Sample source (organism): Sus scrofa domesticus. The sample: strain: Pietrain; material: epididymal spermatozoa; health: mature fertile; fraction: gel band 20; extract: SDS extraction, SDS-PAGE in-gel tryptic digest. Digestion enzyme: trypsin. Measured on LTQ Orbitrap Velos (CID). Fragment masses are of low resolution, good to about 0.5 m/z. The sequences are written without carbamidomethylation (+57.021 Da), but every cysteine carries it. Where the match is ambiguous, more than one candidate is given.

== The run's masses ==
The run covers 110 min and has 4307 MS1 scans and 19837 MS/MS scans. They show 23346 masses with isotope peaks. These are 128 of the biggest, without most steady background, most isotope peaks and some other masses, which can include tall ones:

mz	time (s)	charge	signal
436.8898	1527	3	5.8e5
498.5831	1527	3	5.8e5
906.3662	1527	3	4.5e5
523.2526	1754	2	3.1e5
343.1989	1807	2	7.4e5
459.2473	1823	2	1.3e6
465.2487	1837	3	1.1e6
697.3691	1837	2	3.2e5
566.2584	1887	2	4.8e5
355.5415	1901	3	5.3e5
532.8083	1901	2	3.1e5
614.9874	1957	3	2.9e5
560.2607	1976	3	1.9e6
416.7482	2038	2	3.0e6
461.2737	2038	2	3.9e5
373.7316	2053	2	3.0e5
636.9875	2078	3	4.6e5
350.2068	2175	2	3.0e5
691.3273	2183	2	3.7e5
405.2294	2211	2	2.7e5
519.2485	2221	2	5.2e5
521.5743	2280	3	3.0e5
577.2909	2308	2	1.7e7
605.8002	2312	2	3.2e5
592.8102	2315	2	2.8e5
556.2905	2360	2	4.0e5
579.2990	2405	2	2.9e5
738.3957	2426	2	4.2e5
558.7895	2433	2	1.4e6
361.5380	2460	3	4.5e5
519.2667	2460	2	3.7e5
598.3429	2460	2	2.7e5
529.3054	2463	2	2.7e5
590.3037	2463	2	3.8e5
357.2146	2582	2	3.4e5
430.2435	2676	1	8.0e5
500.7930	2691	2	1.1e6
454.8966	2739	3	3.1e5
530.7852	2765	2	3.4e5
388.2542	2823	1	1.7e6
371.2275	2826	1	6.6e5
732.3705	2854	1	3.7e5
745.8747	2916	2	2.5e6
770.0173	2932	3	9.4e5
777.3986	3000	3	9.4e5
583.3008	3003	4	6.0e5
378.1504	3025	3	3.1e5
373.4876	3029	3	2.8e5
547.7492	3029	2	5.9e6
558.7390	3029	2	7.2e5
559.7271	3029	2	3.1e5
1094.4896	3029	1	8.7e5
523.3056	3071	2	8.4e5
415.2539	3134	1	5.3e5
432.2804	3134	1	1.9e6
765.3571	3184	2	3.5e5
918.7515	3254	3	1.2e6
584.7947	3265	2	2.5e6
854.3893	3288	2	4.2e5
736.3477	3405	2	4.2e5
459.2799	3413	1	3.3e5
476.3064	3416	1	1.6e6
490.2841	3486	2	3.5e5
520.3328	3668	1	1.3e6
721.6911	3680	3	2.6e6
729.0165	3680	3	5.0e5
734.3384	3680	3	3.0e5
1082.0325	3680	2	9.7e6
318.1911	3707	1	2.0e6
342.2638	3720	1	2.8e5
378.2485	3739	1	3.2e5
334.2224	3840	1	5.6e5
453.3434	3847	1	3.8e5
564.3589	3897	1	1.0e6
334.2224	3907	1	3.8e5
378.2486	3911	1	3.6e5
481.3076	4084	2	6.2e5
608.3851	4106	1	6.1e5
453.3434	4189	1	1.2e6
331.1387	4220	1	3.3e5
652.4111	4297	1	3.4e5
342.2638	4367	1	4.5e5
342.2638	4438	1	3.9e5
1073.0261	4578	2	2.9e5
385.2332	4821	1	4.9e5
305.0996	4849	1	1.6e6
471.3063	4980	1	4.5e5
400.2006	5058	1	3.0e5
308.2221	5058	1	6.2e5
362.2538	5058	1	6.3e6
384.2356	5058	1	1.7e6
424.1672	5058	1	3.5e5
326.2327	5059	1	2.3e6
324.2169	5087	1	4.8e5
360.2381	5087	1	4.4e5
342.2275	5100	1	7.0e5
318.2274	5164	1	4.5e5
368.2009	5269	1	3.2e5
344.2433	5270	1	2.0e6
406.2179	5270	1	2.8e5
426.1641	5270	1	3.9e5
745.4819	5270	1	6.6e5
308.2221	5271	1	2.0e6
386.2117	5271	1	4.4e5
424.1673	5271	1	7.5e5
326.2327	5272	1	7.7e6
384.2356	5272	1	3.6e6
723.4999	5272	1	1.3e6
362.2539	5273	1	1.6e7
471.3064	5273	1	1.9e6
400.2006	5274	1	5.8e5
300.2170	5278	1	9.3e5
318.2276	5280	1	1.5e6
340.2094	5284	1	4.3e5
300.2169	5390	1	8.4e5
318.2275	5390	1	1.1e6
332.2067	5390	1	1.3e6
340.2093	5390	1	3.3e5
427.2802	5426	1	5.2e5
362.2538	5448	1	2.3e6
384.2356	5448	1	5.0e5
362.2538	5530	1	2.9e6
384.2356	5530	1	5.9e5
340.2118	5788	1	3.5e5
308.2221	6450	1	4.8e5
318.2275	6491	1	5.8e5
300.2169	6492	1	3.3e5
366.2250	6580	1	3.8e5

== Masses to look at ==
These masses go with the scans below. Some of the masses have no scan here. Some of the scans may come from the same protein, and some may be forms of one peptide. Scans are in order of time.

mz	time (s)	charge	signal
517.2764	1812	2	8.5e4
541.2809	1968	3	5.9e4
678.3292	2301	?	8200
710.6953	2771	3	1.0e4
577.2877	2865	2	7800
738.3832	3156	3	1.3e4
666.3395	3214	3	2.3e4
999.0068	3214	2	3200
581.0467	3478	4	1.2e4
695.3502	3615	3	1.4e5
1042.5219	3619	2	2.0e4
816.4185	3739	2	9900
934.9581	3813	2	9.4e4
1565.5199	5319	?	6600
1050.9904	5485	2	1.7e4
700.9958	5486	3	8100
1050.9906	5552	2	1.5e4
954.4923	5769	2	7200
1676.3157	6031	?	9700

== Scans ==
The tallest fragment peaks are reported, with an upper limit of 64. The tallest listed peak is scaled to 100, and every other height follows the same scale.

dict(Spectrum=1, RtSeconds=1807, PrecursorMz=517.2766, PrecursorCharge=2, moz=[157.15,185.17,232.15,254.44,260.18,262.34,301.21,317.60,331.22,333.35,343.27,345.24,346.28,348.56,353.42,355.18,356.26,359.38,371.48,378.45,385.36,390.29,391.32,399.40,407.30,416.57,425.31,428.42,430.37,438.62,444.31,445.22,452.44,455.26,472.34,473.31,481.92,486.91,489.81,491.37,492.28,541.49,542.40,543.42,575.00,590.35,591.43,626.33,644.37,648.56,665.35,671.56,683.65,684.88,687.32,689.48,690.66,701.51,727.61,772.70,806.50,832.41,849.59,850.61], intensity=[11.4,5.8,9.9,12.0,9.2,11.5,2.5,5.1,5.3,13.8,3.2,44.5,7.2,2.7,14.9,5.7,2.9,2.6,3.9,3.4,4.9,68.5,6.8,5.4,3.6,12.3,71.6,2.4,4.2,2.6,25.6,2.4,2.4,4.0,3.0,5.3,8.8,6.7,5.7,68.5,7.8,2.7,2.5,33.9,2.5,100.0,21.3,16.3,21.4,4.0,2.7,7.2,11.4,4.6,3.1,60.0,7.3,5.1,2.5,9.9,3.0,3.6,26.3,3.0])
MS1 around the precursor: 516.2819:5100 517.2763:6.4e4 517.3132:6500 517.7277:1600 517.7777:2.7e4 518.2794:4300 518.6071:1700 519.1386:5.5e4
Proposed sequence: ALCVVTGASR
Certainty: 99%
Protein: Sepiapterin reductase (SPR, A0A480ZCU6)
Matched peaks: {"157.15": "a2 or y1-18", "185.17": "b2", "262.34": "y2", "333.35": "y3", "345.24": "b3", "390.29": "y4", "391.32": "y4 iso1", "425.31": "y8^2", "444.31": "b4", "445.22": "b4 iso1", "473.31": "y5-18", "481.92": "y9^2", "491.37": "y5", "492.28": "y5 iso1", "543.42": "b5", "590.35": "y6", "591.43": "y6 iso1", "626.33": "b6-18", "644.37": "b6", "671.56": "y7-18", "689.48": "y7", "690.66": "y7 iso1", "701.51": "b7", "849.59": "y8", "850.61": "y8 iso1"}

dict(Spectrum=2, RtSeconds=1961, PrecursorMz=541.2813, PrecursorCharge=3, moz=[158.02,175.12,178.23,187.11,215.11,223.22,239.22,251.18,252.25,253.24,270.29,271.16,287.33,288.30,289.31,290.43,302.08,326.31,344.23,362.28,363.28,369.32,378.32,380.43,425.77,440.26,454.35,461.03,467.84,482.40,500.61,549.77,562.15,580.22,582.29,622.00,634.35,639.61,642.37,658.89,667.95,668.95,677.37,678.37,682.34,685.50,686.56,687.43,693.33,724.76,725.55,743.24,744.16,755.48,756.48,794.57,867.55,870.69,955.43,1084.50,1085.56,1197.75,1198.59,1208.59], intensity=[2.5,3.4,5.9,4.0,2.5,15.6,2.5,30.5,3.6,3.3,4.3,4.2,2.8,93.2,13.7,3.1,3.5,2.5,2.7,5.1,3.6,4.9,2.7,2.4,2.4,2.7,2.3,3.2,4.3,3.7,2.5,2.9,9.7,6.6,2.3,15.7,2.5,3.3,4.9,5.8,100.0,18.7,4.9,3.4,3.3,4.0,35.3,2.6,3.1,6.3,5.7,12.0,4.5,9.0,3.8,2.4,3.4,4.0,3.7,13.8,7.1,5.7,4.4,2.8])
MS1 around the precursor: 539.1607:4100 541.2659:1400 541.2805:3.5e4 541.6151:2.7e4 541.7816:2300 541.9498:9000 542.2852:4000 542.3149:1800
Proposed sequence: HLEAELGSERPDLR
Certainty: 99%
Protein: Sepiapterin reductase (SPR, A0A480ZCU6)
Matched peaks: {"175.12": "y1", "223.22": "a2", "251.18": "b2", "288.30": "y2", "362.28": "b3-18", "562.15": "b10^2 or b5-18", "580.22": "b5", "622.00": "y11^2", "667.95": "b12^2", "686.56": "y12^2", "693.33": "b6", "743.24": "y13^2"}

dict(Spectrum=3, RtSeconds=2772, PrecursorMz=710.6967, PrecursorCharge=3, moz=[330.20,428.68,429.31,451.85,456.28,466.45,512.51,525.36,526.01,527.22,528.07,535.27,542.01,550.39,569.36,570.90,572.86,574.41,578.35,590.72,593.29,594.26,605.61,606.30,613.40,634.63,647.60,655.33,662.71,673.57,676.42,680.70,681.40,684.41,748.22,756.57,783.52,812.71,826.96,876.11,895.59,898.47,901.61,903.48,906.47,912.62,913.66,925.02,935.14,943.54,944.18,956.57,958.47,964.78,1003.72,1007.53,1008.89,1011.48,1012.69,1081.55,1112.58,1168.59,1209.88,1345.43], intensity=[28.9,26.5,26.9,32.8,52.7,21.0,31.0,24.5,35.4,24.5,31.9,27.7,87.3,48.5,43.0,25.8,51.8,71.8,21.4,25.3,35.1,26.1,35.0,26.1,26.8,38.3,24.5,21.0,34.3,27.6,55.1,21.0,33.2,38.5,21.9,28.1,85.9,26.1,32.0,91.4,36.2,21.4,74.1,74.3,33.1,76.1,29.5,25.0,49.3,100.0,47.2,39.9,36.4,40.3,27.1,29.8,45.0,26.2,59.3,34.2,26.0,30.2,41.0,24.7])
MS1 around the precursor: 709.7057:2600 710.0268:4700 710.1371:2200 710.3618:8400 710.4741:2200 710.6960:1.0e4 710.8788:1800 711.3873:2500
Proposed sequence: EIFDSRGNPTVEVDLHTAK selected as M+2
Certainty: 95%
Protein: phosphopyruvate hydratase (ENO1, A0A0B8RSY9)
Matched peaks: {"456.28": "y4", "542.01": "y15^3", "569.36": "y5", "605.61": "y11^2", "662.71": "y12^2", "673.57": "b12^2", "684.41": "y6", "783.52": "y7", "812.71": "y15^2", "912.62": "y8", "913.66": "y8 iso1", "943.54": "y17^2", "1011.48": "y9", "1112.58": "y10"}

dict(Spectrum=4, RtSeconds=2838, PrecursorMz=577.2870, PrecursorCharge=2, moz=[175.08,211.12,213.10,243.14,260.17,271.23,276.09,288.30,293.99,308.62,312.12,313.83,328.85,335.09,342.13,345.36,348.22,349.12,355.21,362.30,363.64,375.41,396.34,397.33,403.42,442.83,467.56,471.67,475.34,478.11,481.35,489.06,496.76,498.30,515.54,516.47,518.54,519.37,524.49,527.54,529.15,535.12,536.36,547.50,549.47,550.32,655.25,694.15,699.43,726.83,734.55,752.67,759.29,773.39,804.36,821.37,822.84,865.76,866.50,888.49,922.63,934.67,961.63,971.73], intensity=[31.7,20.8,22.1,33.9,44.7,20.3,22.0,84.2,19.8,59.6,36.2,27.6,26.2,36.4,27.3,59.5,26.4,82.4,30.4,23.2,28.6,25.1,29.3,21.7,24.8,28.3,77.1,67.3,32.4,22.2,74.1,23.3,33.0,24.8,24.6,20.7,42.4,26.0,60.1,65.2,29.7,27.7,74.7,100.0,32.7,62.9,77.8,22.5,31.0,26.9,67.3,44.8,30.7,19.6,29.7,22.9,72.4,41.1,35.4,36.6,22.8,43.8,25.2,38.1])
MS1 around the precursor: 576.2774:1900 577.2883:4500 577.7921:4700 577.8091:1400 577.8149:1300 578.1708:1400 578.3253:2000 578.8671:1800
Proposed sequence: unidentified

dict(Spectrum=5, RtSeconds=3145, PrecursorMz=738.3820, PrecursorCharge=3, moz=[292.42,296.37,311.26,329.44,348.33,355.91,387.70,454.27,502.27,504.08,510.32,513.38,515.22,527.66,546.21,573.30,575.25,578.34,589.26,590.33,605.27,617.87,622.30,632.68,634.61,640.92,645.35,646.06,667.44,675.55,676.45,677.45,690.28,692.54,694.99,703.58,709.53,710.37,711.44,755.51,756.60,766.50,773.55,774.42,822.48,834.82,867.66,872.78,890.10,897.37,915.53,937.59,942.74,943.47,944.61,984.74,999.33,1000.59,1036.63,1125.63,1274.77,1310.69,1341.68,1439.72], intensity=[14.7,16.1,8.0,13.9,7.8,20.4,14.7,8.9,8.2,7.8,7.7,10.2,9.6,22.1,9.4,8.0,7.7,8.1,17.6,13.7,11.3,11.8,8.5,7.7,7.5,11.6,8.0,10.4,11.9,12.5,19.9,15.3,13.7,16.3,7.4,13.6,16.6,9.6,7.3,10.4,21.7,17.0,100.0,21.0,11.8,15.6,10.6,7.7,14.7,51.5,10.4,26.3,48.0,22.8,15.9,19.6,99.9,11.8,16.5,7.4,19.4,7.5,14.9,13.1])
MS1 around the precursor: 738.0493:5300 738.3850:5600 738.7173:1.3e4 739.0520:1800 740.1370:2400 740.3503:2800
Proposed sequence: SKLSEYLDIQYVPPEM[Oxidation]RK selected as M+1
Certainty: 70%
Alternative assignments: SKLSEYLDIQYVPP[Oxidation]EMRK selected as M+1 15%; something unlisted 15%
The peaks do not settle the modification site.
Protein: Sperm equatorial segment protein 1 (SPESP1, A0A8D1HK53)
Matched peaks, taking the likeliest candidate: {"311.26": "b3-18", "589.26": "b10^2", "676.45": "y5", "690.28": "b6-18", "773.55": "y6", "774.42": "y6 iso1", "834.82": "y13^2", "890.10": "y14-18^2", "942.74": "y15^2", "999.33": "y16^2", "1439.72": "b12"}

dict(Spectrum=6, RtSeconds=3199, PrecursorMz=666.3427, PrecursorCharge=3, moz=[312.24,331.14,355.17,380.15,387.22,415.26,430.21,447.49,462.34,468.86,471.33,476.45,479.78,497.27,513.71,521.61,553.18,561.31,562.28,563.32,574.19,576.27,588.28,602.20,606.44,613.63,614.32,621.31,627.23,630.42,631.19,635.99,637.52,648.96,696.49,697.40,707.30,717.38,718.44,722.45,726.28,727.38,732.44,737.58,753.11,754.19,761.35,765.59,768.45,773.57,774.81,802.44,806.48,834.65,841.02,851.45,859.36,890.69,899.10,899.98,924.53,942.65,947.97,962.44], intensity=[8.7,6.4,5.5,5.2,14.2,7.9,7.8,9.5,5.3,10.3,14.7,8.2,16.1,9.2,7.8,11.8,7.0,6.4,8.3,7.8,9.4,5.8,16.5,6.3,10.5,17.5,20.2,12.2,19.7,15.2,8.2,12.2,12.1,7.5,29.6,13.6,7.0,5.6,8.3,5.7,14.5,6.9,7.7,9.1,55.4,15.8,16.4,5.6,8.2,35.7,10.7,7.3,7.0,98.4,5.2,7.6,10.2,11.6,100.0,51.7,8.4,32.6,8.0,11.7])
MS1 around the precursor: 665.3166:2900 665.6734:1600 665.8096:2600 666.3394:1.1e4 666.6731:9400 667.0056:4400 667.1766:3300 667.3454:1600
Proposed sequence: LSEYLDIQYVPPEM[Oxidation]RK
Certainty: 65%
Alternative assignments: LSEYLDIQYVP[Oxidation]PEMRK 5%; something unlisted 30%
The peaks do not settle the modification site.
Protein: Sperm equatorial segment protein 1 (SPESP1, A0A8D1HK53), if the peptide is right
Matched peaks, taking the likeliest candidate: {"312.24": "b3-18", "561.31": "y4-18", "606.44": "b5", "696.49": "y11^2", "753.11": "y12^2", "765.59": "b13-18^2", "773.57": "y6", "834.65": "b7 or y13^2", "899.10": "y14^2", "942.65": "y15^2", "962.44": "b8"}

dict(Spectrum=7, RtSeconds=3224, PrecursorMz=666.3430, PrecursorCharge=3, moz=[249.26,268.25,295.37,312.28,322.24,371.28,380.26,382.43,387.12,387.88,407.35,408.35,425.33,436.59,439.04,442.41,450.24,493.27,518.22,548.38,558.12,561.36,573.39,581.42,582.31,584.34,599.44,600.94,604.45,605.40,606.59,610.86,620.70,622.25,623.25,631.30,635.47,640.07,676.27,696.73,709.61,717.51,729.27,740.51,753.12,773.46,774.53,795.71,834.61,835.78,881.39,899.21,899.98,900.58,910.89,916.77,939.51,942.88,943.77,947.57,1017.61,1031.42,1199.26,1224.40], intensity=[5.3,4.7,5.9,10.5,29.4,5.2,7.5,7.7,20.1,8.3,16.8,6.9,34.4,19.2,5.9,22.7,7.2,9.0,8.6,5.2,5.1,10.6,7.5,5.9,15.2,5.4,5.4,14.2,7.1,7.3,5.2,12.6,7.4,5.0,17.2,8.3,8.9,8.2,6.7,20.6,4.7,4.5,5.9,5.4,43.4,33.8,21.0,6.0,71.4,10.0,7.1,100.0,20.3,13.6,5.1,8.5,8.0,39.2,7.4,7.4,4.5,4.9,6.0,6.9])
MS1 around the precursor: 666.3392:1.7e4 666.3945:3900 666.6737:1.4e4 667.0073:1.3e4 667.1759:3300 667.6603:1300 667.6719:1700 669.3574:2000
Proposed sequence: LSEYLDIQYVPPEM[Oxidation]RK
Certainty: 99%
Protein: Sperm equatorial segment protein 1 (SPESP1, A0A8D1HK53)
Matched peaks: {"312.28": "b3-18", "450.24": "y3", "493.27": "b4", "518.22": "y8^2", "561.36": "y4-18", "582.31": "y9^2", "676.27": "y5", "696.73": "y11^2", "753.12": "y12^2", "773.46": "y6", "834.61": "y13^2 or b7", "899.21": "y14^2", "942.88": "y15^2"}

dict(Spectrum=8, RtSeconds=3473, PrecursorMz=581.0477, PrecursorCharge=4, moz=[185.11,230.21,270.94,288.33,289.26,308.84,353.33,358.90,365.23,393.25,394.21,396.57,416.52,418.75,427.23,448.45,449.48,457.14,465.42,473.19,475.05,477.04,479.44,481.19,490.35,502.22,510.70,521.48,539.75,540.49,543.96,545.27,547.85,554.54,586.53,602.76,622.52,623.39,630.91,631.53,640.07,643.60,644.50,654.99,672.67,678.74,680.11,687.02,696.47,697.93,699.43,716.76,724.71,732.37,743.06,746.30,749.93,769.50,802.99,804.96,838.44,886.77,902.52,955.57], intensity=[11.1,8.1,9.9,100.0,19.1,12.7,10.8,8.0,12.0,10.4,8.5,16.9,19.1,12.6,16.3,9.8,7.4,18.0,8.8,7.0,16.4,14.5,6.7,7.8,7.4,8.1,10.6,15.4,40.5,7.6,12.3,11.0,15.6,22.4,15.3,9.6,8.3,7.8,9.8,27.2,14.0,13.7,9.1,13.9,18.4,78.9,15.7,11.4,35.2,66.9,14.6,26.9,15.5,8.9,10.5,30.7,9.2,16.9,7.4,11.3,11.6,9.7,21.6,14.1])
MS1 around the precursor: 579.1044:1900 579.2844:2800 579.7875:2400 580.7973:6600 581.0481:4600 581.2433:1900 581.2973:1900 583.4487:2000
Proposed sequence: NDEALRHLEAELGSERPDLR selected as M+1
Certainty: 99%
Protein: Sepiapterin reductase (SPR, A0A480ZCU6)
Matched peaks: {"230.21": "b2", "288.33": "y2", "418.75": "b7^2", "465.42": "y8^2", "539.75": "b9^2", "586.53": "y10^2", "640.07": "b11^2 or b17^3", "678.74": "b18^3", "696.47": "b12^2", "697.93": "y18^3", "699.43": "b6", "743.06": "y13^2"}

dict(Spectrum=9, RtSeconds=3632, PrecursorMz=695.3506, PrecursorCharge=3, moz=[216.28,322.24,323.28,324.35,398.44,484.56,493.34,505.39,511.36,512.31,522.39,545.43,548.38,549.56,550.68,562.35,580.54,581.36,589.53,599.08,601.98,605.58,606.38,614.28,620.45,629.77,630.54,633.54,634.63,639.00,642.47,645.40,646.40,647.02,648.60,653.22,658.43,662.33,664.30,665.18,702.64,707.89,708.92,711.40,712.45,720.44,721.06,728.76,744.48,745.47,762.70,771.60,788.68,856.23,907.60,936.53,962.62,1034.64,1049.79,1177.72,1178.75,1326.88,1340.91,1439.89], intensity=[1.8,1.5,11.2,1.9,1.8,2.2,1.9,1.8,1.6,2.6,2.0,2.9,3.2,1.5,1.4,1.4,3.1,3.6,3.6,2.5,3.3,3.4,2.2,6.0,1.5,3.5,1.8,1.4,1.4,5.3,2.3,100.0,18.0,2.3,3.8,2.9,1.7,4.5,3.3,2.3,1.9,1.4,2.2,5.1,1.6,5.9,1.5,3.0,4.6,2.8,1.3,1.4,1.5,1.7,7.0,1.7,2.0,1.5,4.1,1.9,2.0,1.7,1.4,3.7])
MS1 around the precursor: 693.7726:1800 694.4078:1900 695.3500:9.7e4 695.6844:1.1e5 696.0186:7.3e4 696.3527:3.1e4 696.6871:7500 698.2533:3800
Proposed sequence: SKLSEYLDIQYVPPEM[Oxidation]R
Certainty: 99%
Protein: Sperm equatorial segment protein 1 (SPESP1, A0A8D1HK53)
Matched peaks: {"216.28": "b2", "323.28": "y5^2", "545.43": "b5", "548.38": "y4", "549.56": "y4 iso1", "580.54": "b10-18^2", "589.53": "b10^2", "645.40": "y5", "646.40": "y5 iso1", "720.44": "b12^2", "744.48": "y6", "745.47": "y6 iso1", "907.60": "y7", "1049.79": "b9", "1177.72": "b10", "1439.89": "b12"}

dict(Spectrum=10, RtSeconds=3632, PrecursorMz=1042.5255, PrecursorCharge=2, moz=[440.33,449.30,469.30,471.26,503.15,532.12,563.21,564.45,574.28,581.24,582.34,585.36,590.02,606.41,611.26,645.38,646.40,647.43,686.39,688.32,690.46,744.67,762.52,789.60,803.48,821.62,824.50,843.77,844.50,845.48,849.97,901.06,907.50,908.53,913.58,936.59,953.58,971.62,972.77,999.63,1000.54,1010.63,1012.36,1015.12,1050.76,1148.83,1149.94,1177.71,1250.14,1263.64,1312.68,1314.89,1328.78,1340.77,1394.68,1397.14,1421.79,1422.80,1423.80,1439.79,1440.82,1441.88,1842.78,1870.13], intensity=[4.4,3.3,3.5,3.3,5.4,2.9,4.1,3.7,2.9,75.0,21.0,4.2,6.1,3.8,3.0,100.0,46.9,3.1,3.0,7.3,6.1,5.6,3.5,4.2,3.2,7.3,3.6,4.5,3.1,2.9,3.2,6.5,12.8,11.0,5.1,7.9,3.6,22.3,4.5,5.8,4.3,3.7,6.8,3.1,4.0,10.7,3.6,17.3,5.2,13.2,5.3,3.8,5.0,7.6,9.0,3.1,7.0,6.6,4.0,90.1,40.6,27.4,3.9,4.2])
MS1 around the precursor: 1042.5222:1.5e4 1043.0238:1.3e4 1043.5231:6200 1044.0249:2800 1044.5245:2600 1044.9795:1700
The same neutral mass as scan 9, at another charge and at about the same time. Recurring here: that scan's b10, b12, y5 and y7.
Proposed sequence: SKLSEYLDIQYVPPEM[Oxidation]R
Certainty: 90%
Protein: Sperm equatorial segment protein 1 (SPESP1, A0A8D1HK53)
Matched peaks: {"645.38": "y5", "646.40": "y5 iso1", "690.46": "b6-18", "803.48": "b7-18", "821.62": "b7", "907.50": "y7", "936.59": "b8", "1148.83": "y9", "1149.94": "y9 iso1", "1177.71": "b10", "1263.64": "y10", "1340.77": "b11", "1421.79": "b12-18", "1439.79": "b12", "1440.82": "b12 iso1"}

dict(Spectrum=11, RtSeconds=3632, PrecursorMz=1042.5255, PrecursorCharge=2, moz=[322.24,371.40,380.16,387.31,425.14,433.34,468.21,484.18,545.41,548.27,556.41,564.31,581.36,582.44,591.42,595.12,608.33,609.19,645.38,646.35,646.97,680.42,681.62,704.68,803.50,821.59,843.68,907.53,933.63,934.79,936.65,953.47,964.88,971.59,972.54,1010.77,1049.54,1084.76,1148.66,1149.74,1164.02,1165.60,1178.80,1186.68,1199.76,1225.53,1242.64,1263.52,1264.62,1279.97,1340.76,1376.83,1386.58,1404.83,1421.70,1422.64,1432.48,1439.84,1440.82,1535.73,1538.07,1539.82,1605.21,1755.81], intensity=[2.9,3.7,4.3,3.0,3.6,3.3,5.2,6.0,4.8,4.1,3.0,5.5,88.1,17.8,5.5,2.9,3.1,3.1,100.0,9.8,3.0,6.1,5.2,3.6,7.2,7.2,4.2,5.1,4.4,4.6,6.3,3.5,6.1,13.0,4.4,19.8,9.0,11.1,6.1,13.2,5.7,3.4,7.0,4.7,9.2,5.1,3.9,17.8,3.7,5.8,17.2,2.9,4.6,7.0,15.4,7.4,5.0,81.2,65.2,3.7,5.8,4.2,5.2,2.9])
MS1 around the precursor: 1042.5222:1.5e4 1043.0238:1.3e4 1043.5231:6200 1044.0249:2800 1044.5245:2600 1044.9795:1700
The same precursor as scan 10 and at about the same time. Shared peaks include that scan's b7, b8, b11, b12, y5, y7, y9 and y10.
Proposed sequence: SKLSEYLDIQYVPPEM[Oxidation]R
Certainty: 99%
Protein: Sperm equatorial segment protein 1 (SPESP1, A0A8D1HK53)
Matched peaks: {"322.24": "y2", "433.34": "y3-18", "545.41": "b5", "548.27": "y4", "645.38": "y5", "646.35": "y5 iso1", "680.42": "a6", "803.50": "b7-18", "821.59": "b7", "907.53": "y7", "936.65": "b8", "1049.54": "b9", "1148.66": "y9", "1149.74": "a10", "1263.52": "y10", "1264.62": "y10 iso1", "1340.76": "b11", "1376.83": "y11", "1421.70": "b12-18", "1422.64": "b12-18 iso1", "1439.84": "b12", "1440.82": "b12 iso1", "1539.82": "y12", "1755.81": "y14"}

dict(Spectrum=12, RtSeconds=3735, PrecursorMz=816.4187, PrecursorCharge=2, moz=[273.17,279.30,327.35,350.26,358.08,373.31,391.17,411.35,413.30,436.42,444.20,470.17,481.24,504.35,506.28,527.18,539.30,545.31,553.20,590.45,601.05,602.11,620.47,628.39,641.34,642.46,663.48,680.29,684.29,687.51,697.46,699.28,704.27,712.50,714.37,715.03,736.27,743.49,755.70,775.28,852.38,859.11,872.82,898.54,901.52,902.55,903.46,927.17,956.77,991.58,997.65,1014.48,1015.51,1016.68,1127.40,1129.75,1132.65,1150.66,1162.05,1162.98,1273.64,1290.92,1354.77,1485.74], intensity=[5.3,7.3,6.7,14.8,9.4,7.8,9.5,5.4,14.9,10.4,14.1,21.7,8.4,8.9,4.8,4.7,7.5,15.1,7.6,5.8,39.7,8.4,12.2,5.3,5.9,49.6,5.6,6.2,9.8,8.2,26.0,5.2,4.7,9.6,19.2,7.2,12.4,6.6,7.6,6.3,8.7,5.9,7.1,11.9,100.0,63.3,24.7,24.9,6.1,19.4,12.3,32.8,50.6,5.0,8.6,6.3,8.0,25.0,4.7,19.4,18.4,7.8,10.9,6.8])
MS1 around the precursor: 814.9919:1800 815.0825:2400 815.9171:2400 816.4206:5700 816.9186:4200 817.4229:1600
Proposed sequence: unassigned

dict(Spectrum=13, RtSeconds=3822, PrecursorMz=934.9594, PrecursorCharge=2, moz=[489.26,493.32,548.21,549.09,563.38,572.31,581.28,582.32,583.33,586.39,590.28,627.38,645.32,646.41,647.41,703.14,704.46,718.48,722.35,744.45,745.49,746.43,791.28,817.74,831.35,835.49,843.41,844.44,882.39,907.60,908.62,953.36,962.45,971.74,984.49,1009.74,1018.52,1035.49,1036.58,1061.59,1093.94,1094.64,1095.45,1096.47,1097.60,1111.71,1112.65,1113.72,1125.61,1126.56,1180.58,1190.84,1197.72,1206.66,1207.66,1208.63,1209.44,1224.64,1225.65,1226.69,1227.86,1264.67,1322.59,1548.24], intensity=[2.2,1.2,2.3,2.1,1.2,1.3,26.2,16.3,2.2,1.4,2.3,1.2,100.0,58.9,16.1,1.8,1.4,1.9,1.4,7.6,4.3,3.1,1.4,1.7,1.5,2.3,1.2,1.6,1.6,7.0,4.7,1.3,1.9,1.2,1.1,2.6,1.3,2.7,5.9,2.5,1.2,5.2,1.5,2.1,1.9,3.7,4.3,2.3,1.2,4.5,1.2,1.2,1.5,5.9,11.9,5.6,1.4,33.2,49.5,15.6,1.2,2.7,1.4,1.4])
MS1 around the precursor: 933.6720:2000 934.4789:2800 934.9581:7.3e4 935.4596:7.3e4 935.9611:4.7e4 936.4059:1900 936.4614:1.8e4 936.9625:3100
Compared with scan 9, this peptide measures about 215.13 Da lighter. Recurring here: scan 9's y4, y5, y6 and y7. Moved by the same mass: scan 9's b12 to 1224.64 (b10 here).
Proposed sequence: LSEYLDIQYVPPEM[Oxidation]R
Certainty: 99%
Protein: Sperm equatorial segment protein 1 (SPESP1, A0A8D1HK53)
Matched peaks: {"548.21": "y4", "645.32": "y5", "744.45": "y6", "745.49": "y6 iso1", "907.60": "y7", "908.62": "y7 iso1", "1035.49": "y8", "1125.61": "b9", "1206.66": "b10-18", "1207.66": "b10-17", "1208.63": "b10-17 iso1", "1224.64": "b10"}

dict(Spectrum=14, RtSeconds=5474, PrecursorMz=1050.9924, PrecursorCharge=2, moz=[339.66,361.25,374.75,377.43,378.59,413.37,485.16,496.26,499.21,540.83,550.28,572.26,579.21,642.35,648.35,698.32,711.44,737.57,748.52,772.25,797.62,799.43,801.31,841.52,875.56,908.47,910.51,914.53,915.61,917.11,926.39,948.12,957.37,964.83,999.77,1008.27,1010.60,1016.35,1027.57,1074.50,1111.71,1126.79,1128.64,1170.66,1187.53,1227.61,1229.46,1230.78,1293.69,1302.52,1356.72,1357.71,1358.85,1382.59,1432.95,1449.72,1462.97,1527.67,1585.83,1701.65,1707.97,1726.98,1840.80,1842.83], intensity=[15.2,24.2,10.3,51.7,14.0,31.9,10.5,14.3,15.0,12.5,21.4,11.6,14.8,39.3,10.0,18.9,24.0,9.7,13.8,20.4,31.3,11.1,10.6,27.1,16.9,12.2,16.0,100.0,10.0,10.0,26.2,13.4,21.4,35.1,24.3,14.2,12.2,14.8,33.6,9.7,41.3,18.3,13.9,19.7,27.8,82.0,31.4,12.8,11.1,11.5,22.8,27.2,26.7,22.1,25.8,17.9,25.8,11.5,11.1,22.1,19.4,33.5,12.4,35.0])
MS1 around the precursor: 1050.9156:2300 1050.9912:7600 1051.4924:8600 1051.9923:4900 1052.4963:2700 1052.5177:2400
Proposed sequence: SSGGIDDIETVIN[Deamidated]M[Oxidation]LYNSR
Certainty: 90%
Protein: Sperm equatorial segment protein 1 (SPESP1, A0A8D1HK53)
Matched peaks: {"499.21": "b6-18", "799.43": "y6", "914.53": "y7", "915.61": "y7 iso1", "957.37": "b10-18", "1010.60": "y8-17", "1027.57": "y8", "1074.50": "b11", "1126.79": "y9", "1187.53": "b12", "1227.61": "y10", "1302.52": "b13", "1356.72": "y11", "1449.72": "b14", "1707.97": "b16-18"}

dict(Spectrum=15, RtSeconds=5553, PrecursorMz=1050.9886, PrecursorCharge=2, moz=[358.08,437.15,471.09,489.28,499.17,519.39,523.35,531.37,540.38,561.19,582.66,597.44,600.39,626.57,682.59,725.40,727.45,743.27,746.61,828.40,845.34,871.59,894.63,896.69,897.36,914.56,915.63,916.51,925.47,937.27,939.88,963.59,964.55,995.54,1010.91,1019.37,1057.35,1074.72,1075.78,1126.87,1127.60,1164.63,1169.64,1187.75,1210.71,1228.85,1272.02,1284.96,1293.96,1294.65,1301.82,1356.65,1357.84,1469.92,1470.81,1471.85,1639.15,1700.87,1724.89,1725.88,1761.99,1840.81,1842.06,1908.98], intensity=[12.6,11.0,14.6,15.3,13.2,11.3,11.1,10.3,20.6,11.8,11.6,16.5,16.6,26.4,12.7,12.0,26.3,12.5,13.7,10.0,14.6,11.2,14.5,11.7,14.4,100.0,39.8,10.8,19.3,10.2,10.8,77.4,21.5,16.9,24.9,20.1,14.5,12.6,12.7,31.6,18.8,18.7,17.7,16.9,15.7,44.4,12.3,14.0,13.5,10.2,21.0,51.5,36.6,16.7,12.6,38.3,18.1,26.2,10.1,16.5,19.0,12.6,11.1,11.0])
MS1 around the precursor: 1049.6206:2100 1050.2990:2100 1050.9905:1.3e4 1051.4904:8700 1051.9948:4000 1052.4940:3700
Same precursor as scan 14. A modification may sit on another residue here, which would move the fragments between the two sites. Shared peaks include that scan's b11, b12, y7, y9 and y11.
Proposed sequence: SSGGIDDIETVINM[Oxidation]LYN[Deamidated]SR
Certainty: 85%
Alternative assignments: SSGGIDDIETVIN[Deamidated]M[Oxidation]LYNSR 5%
The peaks do not settle the modification site.
Protein: Sperm equatorial segment protein 1 (SPESP1, A0A8D1HK53)
Matched peaks, taking the likeliest candidate: {"523.35": "y4-17", "540.38": "y4", "727.45": "b8-18", "914.56": "y7", "915.63": "y7 iso1", "1074.72": "b11", "1126.87": "y9", "1169.64": "b12-18", "1187.75": "b12", "1210.71": "y10-17", "1301.82": "b13", "1356.65": "y11", "1357.84": "y11 iso1", "1469.92": "y12", "1470.81": "y12 iso1", "1724.89": "b16", "1908.98": "b18-18"}

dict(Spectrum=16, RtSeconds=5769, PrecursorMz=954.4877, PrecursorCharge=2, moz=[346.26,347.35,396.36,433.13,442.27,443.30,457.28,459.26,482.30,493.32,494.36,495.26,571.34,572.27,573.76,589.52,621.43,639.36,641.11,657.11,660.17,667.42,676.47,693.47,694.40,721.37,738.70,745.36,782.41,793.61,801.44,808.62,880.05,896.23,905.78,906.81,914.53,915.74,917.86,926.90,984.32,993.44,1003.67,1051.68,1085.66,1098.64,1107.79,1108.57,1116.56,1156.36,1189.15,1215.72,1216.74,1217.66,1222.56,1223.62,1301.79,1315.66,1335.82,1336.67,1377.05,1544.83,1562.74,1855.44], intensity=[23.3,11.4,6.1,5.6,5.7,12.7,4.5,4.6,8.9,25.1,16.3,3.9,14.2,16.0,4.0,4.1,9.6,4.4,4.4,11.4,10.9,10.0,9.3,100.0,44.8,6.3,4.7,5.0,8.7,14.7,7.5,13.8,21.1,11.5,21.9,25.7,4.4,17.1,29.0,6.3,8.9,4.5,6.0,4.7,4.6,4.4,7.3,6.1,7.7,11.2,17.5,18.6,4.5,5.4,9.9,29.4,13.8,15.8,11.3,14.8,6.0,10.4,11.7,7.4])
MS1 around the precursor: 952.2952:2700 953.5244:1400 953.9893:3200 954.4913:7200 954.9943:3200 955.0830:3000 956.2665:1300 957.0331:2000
Proposed sequence: ETDLLLDDSLVSLFGN[Deamidated]R
Certainty: 70%
Alternative assignments: something unlisted 30%
Protein: Peroxiredoxin-5 (PRDX5, A0A8D1M4N8), if the peptide is right
Matched peaks: {"346.26": "b3", "442.27": "b4-17", "459.26": "b4", "572.27": "b5", "589.52": "y5-18", "660.17": "y12-18^2", "667.42": "b6-18", "676.47": "y6-18", "782.41": "b7-18 or y14^2", "793.61": "y7", "906.81": "y8", "915.74": "b8", "1098.64": "b10-17", "1223.62": "y11", "1301.79": "b12", "1336.67": "y12", "1562.74": "y14"}

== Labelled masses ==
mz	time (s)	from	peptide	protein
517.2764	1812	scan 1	ALCVVTGASR	SPR
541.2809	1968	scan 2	HLEAELGSERPDLR	SPR
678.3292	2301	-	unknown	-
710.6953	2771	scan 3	EIFDSRGNPTVEVDLHTAK selected as M+2	ENO1
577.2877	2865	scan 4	unknown	-
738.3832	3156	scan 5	SKLSEYLDIQYVPPEM[Oxidation]RK selected as M+1 (site uncertain)	SPESP1
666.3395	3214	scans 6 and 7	LSEYLDIQYVPPEM[Oxidation]RK	SPESP1
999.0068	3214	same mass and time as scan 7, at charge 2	LSEYLDIQYVPPEM[Oxidation]RK	SPESP1
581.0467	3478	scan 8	NDEALRHLEAELGSERPDLR selected as M+1	SPR
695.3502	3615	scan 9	SKLSEYLDIQYVPPEM[Oxidation]R	SPESP1
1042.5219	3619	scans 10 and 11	SKLSEYLDIQYVPPEM[Oxidation]R	SPESP1
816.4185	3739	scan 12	unknown	-
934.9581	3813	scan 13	LSEYLDIQYVPPEM[Oxidation]R	SPESP1
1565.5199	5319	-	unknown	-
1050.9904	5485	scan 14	SSGGIDDIETVIN[Deamidated]M[Oxidation]LYNSR	SPESP1
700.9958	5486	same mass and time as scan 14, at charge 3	SSGGIDDIETVIN[Deamidated]M[Oxidation]LYNSR	SPESP1
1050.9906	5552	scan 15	SSGGIDDIETVINM[Oxidation]LYN[Deamidated]SR (site uncertain)	SPESP1
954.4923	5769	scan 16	ETDLLLDDSLVSLFGN[Deamidated]R (uncertain)	PRDX5, if the peptide is right
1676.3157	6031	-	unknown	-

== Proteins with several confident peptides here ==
- Scans 1, 2 and 8: 3 peptides of Sepiapterin reductase (SPR, A0A480ZCU6). These scans cover residues 14-23 and 49-68 of its 266 residues.
- Scans 5, 7, 9, 10, 11, 13, 14 and 15: 5 peptides of Sperm equatorial segment protein 1 (SPESP1, A0A8D1HK53). These scans cover residues 275-311 of its 352 residues. Scan 6 may belong here too.